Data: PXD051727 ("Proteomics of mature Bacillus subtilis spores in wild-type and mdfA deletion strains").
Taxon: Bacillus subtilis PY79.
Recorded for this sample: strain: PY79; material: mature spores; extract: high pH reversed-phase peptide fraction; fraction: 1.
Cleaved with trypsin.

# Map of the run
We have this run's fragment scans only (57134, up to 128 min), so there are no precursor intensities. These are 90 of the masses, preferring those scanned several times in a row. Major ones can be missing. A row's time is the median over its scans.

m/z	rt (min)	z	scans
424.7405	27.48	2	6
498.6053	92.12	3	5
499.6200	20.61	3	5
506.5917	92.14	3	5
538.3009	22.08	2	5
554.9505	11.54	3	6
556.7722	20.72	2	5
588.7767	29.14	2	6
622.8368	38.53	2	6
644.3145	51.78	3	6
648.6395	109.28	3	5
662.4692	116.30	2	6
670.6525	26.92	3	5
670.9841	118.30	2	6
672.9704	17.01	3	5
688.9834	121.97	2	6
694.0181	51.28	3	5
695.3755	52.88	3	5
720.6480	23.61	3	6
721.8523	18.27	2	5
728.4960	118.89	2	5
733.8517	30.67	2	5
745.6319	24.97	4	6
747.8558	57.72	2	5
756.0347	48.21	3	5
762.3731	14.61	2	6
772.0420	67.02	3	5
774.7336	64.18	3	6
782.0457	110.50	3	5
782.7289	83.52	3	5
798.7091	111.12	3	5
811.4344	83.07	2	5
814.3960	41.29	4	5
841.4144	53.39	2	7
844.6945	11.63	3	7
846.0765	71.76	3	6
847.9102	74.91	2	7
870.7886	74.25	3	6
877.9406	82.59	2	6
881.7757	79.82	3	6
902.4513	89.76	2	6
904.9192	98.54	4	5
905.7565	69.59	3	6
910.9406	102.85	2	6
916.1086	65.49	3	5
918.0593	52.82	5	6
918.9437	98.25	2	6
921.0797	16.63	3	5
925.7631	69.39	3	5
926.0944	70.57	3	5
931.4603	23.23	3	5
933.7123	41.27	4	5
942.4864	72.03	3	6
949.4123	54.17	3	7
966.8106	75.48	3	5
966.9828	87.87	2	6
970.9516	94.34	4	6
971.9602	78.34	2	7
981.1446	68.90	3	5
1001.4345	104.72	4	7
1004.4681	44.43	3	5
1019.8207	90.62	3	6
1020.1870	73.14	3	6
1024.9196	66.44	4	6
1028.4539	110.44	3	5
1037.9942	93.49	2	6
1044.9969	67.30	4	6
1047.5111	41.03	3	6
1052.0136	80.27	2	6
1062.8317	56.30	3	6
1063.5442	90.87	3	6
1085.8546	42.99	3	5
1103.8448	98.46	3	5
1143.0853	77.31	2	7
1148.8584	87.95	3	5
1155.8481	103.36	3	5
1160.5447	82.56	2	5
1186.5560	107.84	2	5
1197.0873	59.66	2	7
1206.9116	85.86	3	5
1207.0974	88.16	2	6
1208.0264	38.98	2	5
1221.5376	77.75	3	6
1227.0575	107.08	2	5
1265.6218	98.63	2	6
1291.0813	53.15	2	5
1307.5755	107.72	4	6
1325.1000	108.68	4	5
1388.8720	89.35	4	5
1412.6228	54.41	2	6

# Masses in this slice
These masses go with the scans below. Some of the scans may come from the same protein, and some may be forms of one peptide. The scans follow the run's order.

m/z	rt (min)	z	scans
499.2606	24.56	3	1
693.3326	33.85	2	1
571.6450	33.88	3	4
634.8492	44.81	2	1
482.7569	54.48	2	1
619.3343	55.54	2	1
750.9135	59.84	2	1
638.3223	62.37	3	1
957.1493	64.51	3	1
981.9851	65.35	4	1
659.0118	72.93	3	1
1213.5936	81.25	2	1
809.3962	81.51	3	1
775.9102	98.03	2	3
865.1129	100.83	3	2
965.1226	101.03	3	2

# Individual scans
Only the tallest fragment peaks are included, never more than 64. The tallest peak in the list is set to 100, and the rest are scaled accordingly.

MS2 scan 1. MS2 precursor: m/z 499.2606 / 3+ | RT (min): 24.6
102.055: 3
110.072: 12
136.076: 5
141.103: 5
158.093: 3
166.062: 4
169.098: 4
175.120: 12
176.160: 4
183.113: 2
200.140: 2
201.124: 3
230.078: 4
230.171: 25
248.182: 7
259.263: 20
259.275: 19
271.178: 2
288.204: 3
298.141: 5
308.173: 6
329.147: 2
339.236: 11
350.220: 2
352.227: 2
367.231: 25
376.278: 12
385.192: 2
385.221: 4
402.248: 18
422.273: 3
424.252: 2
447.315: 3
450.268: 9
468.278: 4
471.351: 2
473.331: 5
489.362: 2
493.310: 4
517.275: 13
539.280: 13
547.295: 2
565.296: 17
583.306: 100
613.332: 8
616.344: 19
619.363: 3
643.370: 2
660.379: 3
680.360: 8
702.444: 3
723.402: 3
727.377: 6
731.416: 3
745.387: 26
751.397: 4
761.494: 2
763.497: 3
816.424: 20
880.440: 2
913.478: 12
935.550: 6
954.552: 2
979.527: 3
Candidates:
- (+229.16)-HTDPAEVDNIR, 99%
Fragment ions:
583.306,b3
745.387,y6
367.231,b1
230.171,whole tag
816.424,y7
616.344,y5
402.248,y3
565.296,b3-H2O
517.275,y4
175.120,y1
913.478,y8
110.072,imm(H)
339.236,a1
450.268,b2-H2O
680.360,b4
727.377,y6-H2O
298.141,internal PAE
141.103,internal PA-CO
169.098,internal PA
468.278,b2
230.078,internal DN
751.397,b5
385.221,y3-NH3
102.055,imm(E)
288.204,y2
158.093,y1-NH3
723.402,a5
271.178,y2-NH3
880.440,b6
329.147,internal VDN

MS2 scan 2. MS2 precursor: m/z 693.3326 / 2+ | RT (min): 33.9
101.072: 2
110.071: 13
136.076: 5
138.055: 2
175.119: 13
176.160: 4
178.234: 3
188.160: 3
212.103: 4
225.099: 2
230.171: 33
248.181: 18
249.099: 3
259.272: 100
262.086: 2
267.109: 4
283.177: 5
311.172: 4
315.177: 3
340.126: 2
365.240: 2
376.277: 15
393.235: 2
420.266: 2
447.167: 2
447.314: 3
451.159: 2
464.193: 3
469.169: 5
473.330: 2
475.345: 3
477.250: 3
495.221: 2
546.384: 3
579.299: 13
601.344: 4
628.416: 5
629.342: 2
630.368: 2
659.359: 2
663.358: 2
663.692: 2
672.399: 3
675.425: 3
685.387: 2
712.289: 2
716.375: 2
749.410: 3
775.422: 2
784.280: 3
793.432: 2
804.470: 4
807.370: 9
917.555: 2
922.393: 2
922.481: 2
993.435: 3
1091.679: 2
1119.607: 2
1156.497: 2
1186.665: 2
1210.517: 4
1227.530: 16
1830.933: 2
Candidates:
- (+229.16)-YADITEC(+57.02)ER, 99%
Fragment ions:
230.171,whole tag
579.299,b3
175.119,y1
807.370,y6
136.076,imm(Y)
464.193,y3
993.435,y8
447.167,y3-NH3
793.432,b5
393.235,b1
922.481,b6
365.240,a1
775.422,b5-H2O
922.393,y7

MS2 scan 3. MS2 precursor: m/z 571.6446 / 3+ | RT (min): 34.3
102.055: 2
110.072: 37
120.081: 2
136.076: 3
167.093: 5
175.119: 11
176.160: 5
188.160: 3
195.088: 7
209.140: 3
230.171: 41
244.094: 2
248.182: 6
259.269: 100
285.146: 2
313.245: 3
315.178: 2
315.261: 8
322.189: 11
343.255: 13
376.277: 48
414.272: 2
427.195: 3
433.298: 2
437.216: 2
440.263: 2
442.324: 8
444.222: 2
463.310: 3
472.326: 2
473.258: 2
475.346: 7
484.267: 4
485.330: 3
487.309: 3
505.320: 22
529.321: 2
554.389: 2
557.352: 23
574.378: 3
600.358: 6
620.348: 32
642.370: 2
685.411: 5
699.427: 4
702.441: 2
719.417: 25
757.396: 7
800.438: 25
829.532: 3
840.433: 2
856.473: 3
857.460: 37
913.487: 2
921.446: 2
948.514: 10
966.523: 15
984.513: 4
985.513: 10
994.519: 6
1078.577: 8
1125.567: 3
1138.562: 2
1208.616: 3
Candidates:
- (+229.16)-IVDQN(+0.98)GHVDEK(+229.16), 99%
Fragment ions:
376.277,y1
230.171,whole tag
110.072,imm(H)
857.460,b6
620.348,y3
719.417,y4
800.438,b5
557.352,b3
505.320,y2
966.523,a7
343.255,b1
442.324,b2
315.261,a1
195.088,internal GH
994.519,b7
685.411,b4
167.093,internal GH-CO
856.473,y5
487.309,y2-H2O
1208.616,b9
102.055,imm(E)
840.433,b6-NH3
244.094,internal DQ

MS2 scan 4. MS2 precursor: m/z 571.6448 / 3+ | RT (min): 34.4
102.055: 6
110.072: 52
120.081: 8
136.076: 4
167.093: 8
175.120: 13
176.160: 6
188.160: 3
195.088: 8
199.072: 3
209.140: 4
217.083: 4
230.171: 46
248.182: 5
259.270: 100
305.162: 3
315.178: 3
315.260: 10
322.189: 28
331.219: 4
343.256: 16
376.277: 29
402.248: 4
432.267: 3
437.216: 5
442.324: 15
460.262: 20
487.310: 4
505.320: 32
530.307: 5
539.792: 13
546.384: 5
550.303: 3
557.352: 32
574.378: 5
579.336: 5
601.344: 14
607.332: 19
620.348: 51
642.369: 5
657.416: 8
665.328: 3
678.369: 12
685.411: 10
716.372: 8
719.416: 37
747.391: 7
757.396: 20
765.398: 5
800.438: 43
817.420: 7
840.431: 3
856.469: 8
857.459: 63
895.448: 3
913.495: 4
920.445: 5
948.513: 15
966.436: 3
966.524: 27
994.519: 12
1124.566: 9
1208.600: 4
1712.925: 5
The same precursor as scan 3 and at about the same time. Shared peaks include scan 3's b5, b6, b7, y1, y2, y3, y4 and y5.
Candidates:
- (+229.16)-IVDQN(+0.98)GHVDEK(+229.16), 99%
Fragment ions:
857.459,b6
110.072,imm(H)
620.348,y3
230.171,whole tag
800.438,b5
719.416,y4
505.320,y2
557.352,b3
376.277,y1
966.524,a7
343.256,b1
442.324,b2
994.519,b7
685.411,b4
315.260,a1
195.088,internal GH
167.093,internal GH-CO
657.416,a4
856.469,y5
102.055,imm(E)
1712.925,p
487.310,y2-H2O
913.495,y6
840.431,b6-NH3

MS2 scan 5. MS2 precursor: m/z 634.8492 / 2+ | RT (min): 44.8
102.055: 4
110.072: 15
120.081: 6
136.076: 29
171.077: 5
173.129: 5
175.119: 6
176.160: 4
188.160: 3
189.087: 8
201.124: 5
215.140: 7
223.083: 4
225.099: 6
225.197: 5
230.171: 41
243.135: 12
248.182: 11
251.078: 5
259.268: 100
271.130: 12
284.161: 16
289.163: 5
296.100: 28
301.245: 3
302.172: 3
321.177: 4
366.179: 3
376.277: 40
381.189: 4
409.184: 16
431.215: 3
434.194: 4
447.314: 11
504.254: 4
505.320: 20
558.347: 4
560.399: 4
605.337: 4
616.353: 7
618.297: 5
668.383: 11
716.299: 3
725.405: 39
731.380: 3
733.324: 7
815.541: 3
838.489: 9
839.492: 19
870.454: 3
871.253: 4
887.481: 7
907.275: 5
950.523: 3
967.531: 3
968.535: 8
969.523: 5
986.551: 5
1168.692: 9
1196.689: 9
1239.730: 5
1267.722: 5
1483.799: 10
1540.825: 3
Candidates:
- TSLELGYEK(+229.16), 99%
Fragment ions:
230.171,whole tag
376.277,y1
725.405,y4
136.076,imm(Y)
505.320,y2
284.161,b3-H2O
668.383,y3
838.489,y5
189.087,b2
171.077,b2-H2O
102.055,imm(E)
431.215,b4
302.172,b3
967.531,y6

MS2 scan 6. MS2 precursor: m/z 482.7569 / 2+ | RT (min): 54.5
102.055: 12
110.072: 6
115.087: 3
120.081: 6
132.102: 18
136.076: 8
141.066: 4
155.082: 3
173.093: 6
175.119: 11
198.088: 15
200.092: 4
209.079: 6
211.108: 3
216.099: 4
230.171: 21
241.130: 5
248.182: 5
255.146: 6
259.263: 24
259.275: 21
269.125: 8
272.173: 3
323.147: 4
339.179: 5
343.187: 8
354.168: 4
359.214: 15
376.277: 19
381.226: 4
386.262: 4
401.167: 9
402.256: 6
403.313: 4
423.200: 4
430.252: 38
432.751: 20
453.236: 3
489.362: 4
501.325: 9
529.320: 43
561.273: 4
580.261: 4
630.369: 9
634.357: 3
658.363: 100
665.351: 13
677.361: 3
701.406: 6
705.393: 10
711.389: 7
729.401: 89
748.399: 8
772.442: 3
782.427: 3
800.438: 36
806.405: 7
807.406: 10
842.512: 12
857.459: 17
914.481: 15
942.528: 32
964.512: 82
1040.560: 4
Candidates: not identified
Some peaks fit a peptide that may have been co-isolated: (+229.16)-EAVEAAGGTAEVI (3+), giving y1 132.102, b2 430.252, b3 529.320, b4 658.363, b5 729.401, b6 800.438, b7 857.459, b8 914.481

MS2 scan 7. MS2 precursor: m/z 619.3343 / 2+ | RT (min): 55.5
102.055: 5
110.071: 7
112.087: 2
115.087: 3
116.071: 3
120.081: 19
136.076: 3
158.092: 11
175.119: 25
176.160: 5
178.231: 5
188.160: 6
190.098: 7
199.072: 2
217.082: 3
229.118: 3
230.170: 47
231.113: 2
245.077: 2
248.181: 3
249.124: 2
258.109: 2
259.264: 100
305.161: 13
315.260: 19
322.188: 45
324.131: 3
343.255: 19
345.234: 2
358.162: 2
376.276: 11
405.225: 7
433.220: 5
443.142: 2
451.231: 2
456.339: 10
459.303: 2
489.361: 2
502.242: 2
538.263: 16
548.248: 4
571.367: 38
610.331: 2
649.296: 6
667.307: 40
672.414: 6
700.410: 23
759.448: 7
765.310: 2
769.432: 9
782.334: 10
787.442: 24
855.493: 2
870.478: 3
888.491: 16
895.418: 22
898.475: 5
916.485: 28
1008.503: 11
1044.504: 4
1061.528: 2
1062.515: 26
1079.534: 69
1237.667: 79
Candidates:
- (+229.16)-ILDESEFR, 99%
Fragment ions:
1237.667,p
230.170,whole tag
322.188,y2
667.307,y5
571.367,b3
916.485,b6
175.119,y1
787.442,b5
700.410,b4
895.418,y7
120.081,imm(F)
315.260,a1
343.255,b1
538.263,y4
888.491,a6
305.161,y2-NH3
158.092,y1-NH3
456.339,b2
782.334,y6
769.432,b5-H2O
759.448,a5
649.296,y5-H2O
672.414,a4
102.055,imm(E)
433.220,y3-H2O
898.475,b6-H2O
229.118,internal LD
217.082,internal ES
245.077,internal DE
112.087,imm(R-NH3)
358.162,internal LDE
199.072,internal ES-H2O
610.331,p-H2O++
451.231,y3
765.310,y6-NH3

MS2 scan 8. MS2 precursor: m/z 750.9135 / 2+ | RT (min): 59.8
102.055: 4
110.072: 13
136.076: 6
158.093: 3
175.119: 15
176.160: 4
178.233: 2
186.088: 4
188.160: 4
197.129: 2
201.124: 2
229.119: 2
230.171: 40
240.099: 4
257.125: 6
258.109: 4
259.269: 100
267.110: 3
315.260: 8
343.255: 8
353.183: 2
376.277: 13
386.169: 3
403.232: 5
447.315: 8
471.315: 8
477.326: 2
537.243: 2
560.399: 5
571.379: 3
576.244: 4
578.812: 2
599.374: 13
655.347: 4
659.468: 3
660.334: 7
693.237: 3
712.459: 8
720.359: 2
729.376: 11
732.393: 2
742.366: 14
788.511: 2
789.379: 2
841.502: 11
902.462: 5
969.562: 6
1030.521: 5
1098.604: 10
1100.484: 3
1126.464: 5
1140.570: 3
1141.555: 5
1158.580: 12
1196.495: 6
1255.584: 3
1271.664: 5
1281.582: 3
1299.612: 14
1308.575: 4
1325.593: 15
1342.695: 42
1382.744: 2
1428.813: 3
Candidates:
- (+229.16)-IQQLEQEVER, 99%
Fragment ions:
230.171,whole tag
175.119,y1
599.374,b3
1158.580,y9
841.502,b5
1098.604,b7
343.255,b1
471.315,b2
712.459,b4
315.260,a1
660.334,y5
969.562,b6
1141.555,y9-NH3
1030.521,y8
902.462,y7
403.232,y3
102.055,imm(E)
158.093,y1-NH3
571.379,a3
1140.570,y9-H2O
789.379,y6

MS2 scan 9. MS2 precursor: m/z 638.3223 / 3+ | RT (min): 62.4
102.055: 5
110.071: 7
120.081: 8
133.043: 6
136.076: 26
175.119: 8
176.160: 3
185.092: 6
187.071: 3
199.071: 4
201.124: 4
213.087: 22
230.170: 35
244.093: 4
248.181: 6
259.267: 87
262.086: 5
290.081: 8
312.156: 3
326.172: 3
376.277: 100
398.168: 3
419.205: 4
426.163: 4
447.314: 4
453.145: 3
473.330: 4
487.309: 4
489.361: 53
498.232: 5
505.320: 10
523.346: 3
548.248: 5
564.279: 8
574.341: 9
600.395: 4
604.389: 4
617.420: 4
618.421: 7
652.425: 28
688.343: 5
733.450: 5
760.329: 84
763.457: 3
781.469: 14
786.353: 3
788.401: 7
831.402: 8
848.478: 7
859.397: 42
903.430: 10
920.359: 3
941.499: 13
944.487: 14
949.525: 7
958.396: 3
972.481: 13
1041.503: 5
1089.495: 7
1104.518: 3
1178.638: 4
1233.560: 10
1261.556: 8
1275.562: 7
Candidates:
- FDREPDVIC(+57.02)EYIK(+229.16), 90%
Fragment ions:
376.277,y1
760.329,b6
489.361,y2
859.397,b7
230.170,whole tag
652.425,y3
136.076,imm(Y)
213.087,internal PD
944.487,a8
781.469,y4
972.481,b8
941.499,y5
1233.560,a10
831.402,a7
120.081,imm(F)
290.081,internal C(+57.02)E
1261.556,b10
185.092,internal PD-CO
133.043,imm(C(cam))
102.055,imm(E)
498.232,internal DREP
262.086,internal C(+57.02)E-CO
548.248,b4
419.205,b3
312.156,internal PDV
763.457,y4-H2O
453.145,internal C(+57.02)EY

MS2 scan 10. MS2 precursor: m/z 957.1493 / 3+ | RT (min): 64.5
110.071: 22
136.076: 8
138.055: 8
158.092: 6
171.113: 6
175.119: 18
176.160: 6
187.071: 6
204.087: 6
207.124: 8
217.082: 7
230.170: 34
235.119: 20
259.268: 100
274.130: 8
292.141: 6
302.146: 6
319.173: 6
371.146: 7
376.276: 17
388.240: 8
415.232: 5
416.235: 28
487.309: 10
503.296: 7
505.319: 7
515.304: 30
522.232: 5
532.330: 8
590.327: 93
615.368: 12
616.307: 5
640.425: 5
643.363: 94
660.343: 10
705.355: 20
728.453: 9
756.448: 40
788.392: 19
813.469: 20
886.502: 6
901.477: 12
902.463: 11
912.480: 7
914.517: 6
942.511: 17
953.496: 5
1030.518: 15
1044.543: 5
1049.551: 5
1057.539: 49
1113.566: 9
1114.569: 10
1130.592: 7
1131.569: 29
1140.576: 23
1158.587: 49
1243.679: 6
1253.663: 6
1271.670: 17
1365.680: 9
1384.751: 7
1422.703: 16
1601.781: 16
Candidates:
- (+229.16)-GEVQIGEDTIIGPHTEIM(+15.99)NSAIGSR, 90%
Fragment ions:
643.363,b4
590.327,y6
1057.539,b8
1158.587,b9
756.448,b5
230.170,whole tag
515.304,b3
1131.569,b19-H2O++
416.235,b2
1140.576,b19++
110.071,imm(H)
813.469,b6
235.119,internal PH
175.119,y1
1271.670,b10
942.511,b7
615.368,a4
487.309,a3
728.453,a5
388.240,a2
207.124,internal PH-CO
1130.592,a9
1384.751,b11
217.082,internal DT
503.296,y5
1253.663,b10-H2O
158.092,y1-NH3
292.141,internal GPH
302.146,y3-NH3
171.113,internal IG
319.173,y3
187.071,internal GE
914.517,a7
1243.679,a10
953.496,b16++
415.232,y4-NH3

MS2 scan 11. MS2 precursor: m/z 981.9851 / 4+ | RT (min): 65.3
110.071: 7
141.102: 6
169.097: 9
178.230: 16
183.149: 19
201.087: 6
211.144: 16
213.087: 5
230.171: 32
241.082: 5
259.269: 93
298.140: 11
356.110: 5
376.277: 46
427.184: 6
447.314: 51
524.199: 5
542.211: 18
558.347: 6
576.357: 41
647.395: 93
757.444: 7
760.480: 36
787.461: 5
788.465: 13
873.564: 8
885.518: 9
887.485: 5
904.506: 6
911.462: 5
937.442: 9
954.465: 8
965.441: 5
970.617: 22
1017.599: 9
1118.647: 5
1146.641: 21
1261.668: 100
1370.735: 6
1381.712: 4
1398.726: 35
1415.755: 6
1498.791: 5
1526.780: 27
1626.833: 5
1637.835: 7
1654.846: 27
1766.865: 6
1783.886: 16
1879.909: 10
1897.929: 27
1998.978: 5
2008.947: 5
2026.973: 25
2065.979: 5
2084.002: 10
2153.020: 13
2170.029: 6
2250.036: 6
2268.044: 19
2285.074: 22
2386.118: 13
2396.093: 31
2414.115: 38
Candidates:
- (+229.16)-IREEFLEDHQQENEGSNEPAEEDPLIAEAK(+229.16), 99%
Fragment ions:
1261.668,b8
647.395,y4
447.314,y2
376.277,y1
576.357,y3
2414.115,b18
760.480,y5
1398.726,b9
230.171,whole tag
2396.093,b18-H2O
1897.929,b13
1526.780,b10
1654.846,b11
2026.973,b14
2285.074,b17
970.617,y7
1146.641,b7
2268.044,b17-NH3
183.149,internal PL-CO
542.211,internal PAEED
211.144,internal PL
1783.886,b12
2153.020,b16-H2O
2386.118,a18
298.140,internal EPA
2084.002,b15
1879.909,b13-H2O
1017.599,b6
169.097,internal PA
873.564,y6
757.444,b4
110.071,imm(H)
201.087,internal AE
427.184,internal EPAE
1370.735,a9
558.347,y3-H2O
1766.865,b12-NH3
904.506,b5
141.102,internal PA-CO
2008.947,b14-H2O
1498.791,a10
1998.978,a14
1118.647,a7
2065.979,b15-H2O
213.087,internal DP
887.485,b5-NH3
1381.712,b9-NH3

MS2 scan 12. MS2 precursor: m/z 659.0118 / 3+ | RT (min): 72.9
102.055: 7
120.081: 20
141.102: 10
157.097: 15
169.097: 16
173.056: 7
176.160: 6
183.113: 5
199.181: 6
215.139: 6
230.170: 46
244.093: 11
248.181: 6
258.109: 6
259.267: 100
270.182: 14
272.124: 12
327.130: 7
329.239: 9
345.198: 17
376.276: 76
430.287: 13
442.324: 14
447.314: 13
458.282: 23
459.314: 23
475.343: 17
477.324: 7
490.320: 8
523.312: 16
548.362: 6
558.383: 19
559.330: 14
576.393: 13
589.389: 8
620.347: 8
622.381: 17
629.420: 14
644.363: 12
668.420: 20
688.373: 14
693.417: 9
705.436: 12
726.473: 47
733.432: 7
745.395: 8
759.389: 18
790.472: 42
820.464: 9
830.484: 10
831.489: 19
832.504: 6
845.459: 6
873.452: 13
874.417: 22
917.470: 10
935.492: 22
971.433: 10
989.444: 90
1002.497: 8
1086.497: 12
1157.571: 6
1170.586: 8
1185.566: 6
Candidates:
- (+229.16)-DIWDDDPVPAVM(+15.99)K(+229.16), 99%
Fragment ions:
989.444,b6
376.276,y1
726.473,y5-CH4SO
230.170,whole tag
790.472,y5
458.282,b2
459.314,y2-CH4SO
874.417,b5
558.383,y3-CH4SO
759.389,b4
622.381,y3
345.198,b1
523.312,y2
629.420,y4-CH4SO
430.287,a2
1086.497,b7
644.363,b3
971.433,b6-H2O
693.417,y4
1185.566,b8
1157.571,a8

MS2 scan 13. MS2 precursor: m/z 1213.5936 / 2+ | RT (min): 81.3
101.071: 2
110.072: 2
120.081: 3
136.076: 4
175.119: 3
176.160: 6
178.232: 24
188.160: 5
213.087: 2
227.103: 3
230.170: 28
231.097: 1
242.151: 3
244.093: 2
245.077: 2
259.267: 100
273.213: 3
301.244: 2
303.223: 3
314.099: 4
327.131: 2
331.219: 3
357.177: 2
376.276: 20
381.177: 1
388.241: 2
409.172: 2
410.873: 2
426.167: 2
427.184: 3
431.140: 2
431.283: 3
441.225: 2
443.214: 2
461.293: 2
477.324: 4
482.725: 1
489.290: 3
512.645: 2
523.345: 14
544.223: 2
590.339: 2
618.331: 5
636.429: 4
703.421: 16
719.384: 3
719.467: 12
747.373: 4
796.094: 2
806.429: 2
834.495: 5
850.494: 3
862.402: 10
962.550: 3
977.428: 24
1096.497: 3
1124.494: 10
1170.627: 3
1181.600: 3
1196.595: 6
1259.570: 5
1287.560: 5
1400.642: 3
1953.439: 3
Candidates:
- (+229.16)-TGTEEDDFYLQDM(+15.99)IFK(+229.16), 99%
Fragment ions:
230.170,whole tag
977.428,b7
376.276,y1
523.345,y2
719.467,y4-CH4SO
862.402,b6
1124.494,b8
834.495,y5-CH4SO
618.331,b4
1287.560,b9
1259.570,a9
136.076,imm(Y)
636.429,y3
747.373,b5
962.550,y6-CH4SO
1096.497,a8
331.219,b1
303.223,a1
120.081,imm(F)
1400.642,b10
489.290,b3
719.384,a5
1181.600,p-CH4SO++
590.339,a4
426.167,internal DFY
461.293,a3
101.071,imm(Q)
357.177,internal LQD
388.241,b2

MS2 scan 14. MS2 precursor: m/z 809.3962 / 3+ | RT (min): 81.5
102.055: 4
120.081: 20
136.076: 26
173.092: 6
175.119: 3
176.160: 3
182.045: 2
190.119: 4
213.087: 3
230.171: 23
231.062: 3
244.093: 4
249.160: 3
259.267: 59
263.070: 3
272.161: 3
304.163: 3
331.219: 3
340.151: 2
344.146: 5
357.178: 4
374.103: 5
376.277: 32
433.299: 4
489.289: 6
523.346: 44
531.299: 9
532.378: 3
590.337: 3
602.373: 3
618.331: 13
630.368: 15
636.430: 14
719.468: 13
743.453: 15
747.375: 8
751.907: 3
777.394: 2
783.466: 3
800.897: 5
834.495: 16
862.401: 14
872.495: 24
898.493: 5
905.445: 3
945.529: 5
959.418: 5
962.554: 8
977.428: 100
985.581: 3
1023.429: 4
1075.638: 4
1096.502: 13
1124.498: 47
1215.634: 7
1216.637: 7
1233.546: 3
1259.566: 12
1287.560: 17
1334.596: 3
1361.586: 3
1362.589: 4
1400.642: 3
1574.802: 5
Same neutral mass as scan 13, at another charge and at about the same time. The peaks in common include that scan's b6, b7, b8, b9, b10, y1, y2 and y3.
Candidates:
- (+229.16)-TGTEEDDFYLQDM(+15.99)IFK(+229.16), 99%
Fragment ions:
977.428,b7
1124.498,b8
523.346,y2
376.277,y1
136.076,imm(Y)
230.171,whole tag
120.081,imm(F)
1287.560,b9
834.495,y5-CH4SO
636.430,y3
862.401,b6
1096.502,a8
618.331,b4
719.468,y4-CH4SO
1259.566,a9
747.375,b5
962.554,y6-CH4SO
489.289,b3
898.493,y5
959.418,b7-H2O
102.055,imm(E)
244.093,internal QD
1075.638,y7-CH4SO
357.178,internal LQD
331.219,b1
1400.642,b10
783.466,y4
263.070,internal DM(+15.99)
231.062,internal DD
590.337,a4

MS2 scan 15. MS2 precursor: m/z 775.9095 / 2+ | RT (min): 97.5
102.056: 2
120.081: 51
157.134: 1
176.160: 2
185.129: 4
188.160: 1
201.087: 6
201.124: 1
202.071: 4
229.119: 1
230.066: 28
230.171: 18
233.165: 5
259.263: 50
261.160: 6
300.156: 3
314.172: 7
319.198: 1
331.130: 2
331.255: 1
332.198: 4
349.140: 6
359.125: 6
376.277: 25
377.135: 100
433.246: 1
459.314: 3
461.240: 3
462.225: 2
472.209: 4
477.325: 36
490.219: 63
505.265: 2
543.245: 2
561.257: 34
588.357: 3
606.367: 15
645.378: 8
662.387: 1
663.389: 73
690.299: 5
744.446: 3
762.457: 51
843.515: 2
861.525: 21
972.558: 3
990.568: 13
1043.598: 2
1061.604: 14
Candidates: not identified

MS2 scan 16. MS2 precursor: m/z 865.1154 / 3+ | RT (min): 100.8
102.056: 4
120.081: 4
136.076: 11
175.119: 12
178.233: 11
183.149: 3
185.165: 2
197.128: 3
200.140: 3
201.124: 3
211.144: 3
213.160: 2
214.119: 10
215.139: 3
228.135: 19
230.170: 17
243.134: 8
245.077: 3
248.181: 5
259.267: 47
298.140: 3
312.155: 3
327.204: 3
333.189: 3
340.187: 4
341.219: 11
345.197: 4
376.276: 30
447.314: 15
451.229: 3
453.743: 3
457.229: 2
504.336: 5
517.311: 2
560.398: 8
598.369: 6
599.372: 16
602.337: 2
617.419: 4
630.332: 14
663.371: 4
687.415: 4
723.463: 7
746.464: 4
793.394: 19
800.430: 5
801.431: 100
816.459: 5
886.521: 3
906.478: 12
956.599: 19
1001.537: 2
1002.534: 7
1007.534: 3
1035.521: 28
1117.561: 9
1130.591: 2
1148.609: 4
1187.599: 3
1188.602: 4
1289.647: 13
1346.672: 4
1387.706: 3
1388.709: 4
Candidates:
- (+229.16)-N(+0.98)EGVYLELESVDEYYLAK(+229.16), 99%
Fragment ions:
376.276,y1
1035.521,b7
793.394,b5
230.170,whole tag
447.314,y2
630.332,b4
906.478,b6
136.076,imm(Y)
560.398,y3
723.463,y4
1148.609,b8
102.056,imm(E)
1346.672,b10-H2O
345.197,b1
886.521,y5
602.337,a4
1130.591,y7

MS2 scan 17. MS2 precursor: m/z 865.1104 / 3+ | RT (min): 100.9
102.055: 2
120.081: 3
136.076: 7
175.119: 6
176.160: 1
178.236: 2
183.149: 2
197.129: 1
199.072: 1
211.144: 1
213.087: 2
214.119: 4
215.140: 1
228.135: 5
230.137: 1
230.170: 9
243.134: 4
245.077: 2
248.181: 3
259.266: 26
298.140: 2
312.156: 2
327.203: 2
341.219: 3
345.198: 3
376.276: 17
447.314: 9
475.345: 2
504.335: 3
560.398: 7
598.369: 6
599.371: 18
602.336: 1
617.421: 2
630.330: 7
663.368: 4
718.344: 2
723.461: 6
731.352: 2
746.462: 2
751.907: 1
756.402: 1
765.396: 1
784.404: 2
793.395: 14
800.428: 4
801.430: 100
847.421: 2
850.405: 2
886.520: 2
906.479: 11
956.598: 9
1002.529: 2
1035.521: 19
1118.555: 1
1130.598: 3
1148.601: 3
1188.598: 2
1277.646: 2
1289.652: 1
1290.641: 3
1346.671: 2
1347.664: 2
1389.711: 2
Same precursor as scan 16 and at about the same time. Recurring here: that scan's b7, b8, y1, y2, y3, y4, y5 and y7.
Candidates:
- (+229.16)-N(+0.98)EGVYLELESVDEYYLAK(+229.16), 99%
Fragment ions:
1035.521,b7
376.276,y1
793.395,b5
906.479,b6
447.314,y2
230.170,whole tag
630.330,b4
560.398,y3
136.076,imm(Y)
723.461,y4
1148.601,b8
1130.598,y7
345.198,b1
1277.646,b9
886.520,y5
1347.664,b10-NH3
102.055,imm(E)
1346.671,b10-H2O
602.336,a4
765.396,a5

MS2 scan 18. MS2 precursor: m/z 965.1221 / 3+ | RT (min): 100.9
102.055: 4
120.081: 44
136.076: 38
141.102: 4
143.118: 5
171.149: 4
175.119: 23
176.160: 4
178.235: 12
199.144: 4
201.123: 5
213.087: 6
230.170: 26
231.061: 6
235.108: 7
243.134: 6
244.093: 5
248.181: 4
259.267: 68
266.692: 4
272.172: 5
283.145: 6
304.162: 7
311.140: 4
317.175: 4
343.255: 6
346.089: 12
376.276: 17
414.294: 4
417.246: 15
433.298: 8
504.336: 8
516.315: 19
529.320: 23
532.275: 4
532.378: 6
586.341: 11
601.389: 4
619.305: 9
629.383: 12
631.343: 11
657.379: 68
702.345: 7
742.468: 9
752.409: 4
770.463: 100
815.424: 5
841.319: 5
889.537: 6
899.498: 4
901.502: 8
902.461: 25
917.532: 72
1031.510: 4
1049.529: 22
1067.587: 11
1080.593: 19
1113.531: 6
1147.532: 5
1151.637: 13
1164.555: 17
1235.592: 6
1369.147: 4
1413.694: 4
Candidates:
- (+229.16)-LADGAIFYAVDDDANFSLM(+15.99)SDLER, 90%
Fragment ions:
770.463,b6
917.532,b7
657.379,b5
120.081,imm(F)
136.076,imm(Y)
230.170,whole tag
902.461,y8-CH4SO
175.119,y1
529.320,b3
1049.529,y9-CH4SO
1080.593,b8
417.246,y3
1151.637,b9
346.089,internal DDD
629.383,a5
586.341,b4
742.468,a6
619.305,y5
235.108,internal YA
304.162,y2
702.345,y6-CH4SO
1113.531,y9
283.145,internal FY-CO
889.537,a7
343.255,b1
231.061,internal DD
243.134,internal LE
815.424,y7-CH4SO
201.123,internal SL
244.093,internal ADG
532.275,y4
311.140,internal FY
102.055,imm(E)
414.294,b2

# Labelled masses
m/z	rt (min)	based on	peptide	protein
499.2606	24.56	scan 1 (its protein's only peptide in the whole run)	(+229.16)-HTDPAEVDNIR	pfyP (rests on one peptide)
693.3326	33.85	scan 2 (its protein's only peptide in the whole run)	(+229.16)-YADITEC(+57.02)ER	iolJ (rests on one peptide)
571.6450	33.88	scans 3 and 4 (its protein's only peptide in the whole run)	(+229.16)-IVDQN(+0.98)GHVDEK(+229.16)	yngL (rests on one peptide)
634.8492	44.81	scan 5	TSLELGYEK(+229.16)	cotH
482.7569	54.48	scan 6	unlabelled	-
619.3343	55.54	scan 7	(+229.16)-ILDESEFR	cotH
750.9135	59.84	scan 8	(+229.16)-IQQLEQEVER	dnaX
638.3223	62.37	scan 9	FDREPDVIC(+57.02)EYIK(+229.16)	cotH
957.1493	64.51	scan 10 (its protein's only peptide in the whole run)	(+229.16)-GEVQIGEDTIIGPHTEIM(+15.99)NSAIGSR	glmU (rests on one peptide)
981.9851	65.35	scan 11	(+229.16)-IREEFLEDHQQENEGSNEPAEEDPLIAEAK(+229.16)	dnaX
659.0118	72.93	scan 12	(+229.16)-DIWDDDPVPAVM(+15.99)K(+229.16)	cotH
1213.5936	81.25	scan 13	(+229.16)-TGTEEDDFYLQDM(+15.99)IFK(+229.16)	cotH
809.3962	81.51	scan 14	(+229.16)-TGTEEDDFYLQDM(+15.99)IFK(+229.16)	cotH
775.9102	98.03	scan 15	unlabelled	-
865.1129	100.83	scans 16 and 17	(+229.16)-N(+0.98)EGVYLELESVDEYYLAK(+229.16)	cotH
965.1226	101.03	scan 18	(+229.16)-LADGAIFYAVDDDANFSLM(+15.99)SDLER	cotH

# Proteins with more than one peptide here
- Scans 5, 7, 9, 12, 13, 14, 16, 17 and 18: 7 peptides of Inner spore coat protein H (cotH, Q45535). These scans cover residues 25-37, 120-137, 140-163, 167-175, 177-192, 282-289 and 337-349 of its 362 residues.
- Scans 8 and 11: 2 peptides of DNA polymerase III subunit tau (dnaX, P09122). These scans cover residues 378-387 and 522-551 of its 563 residues.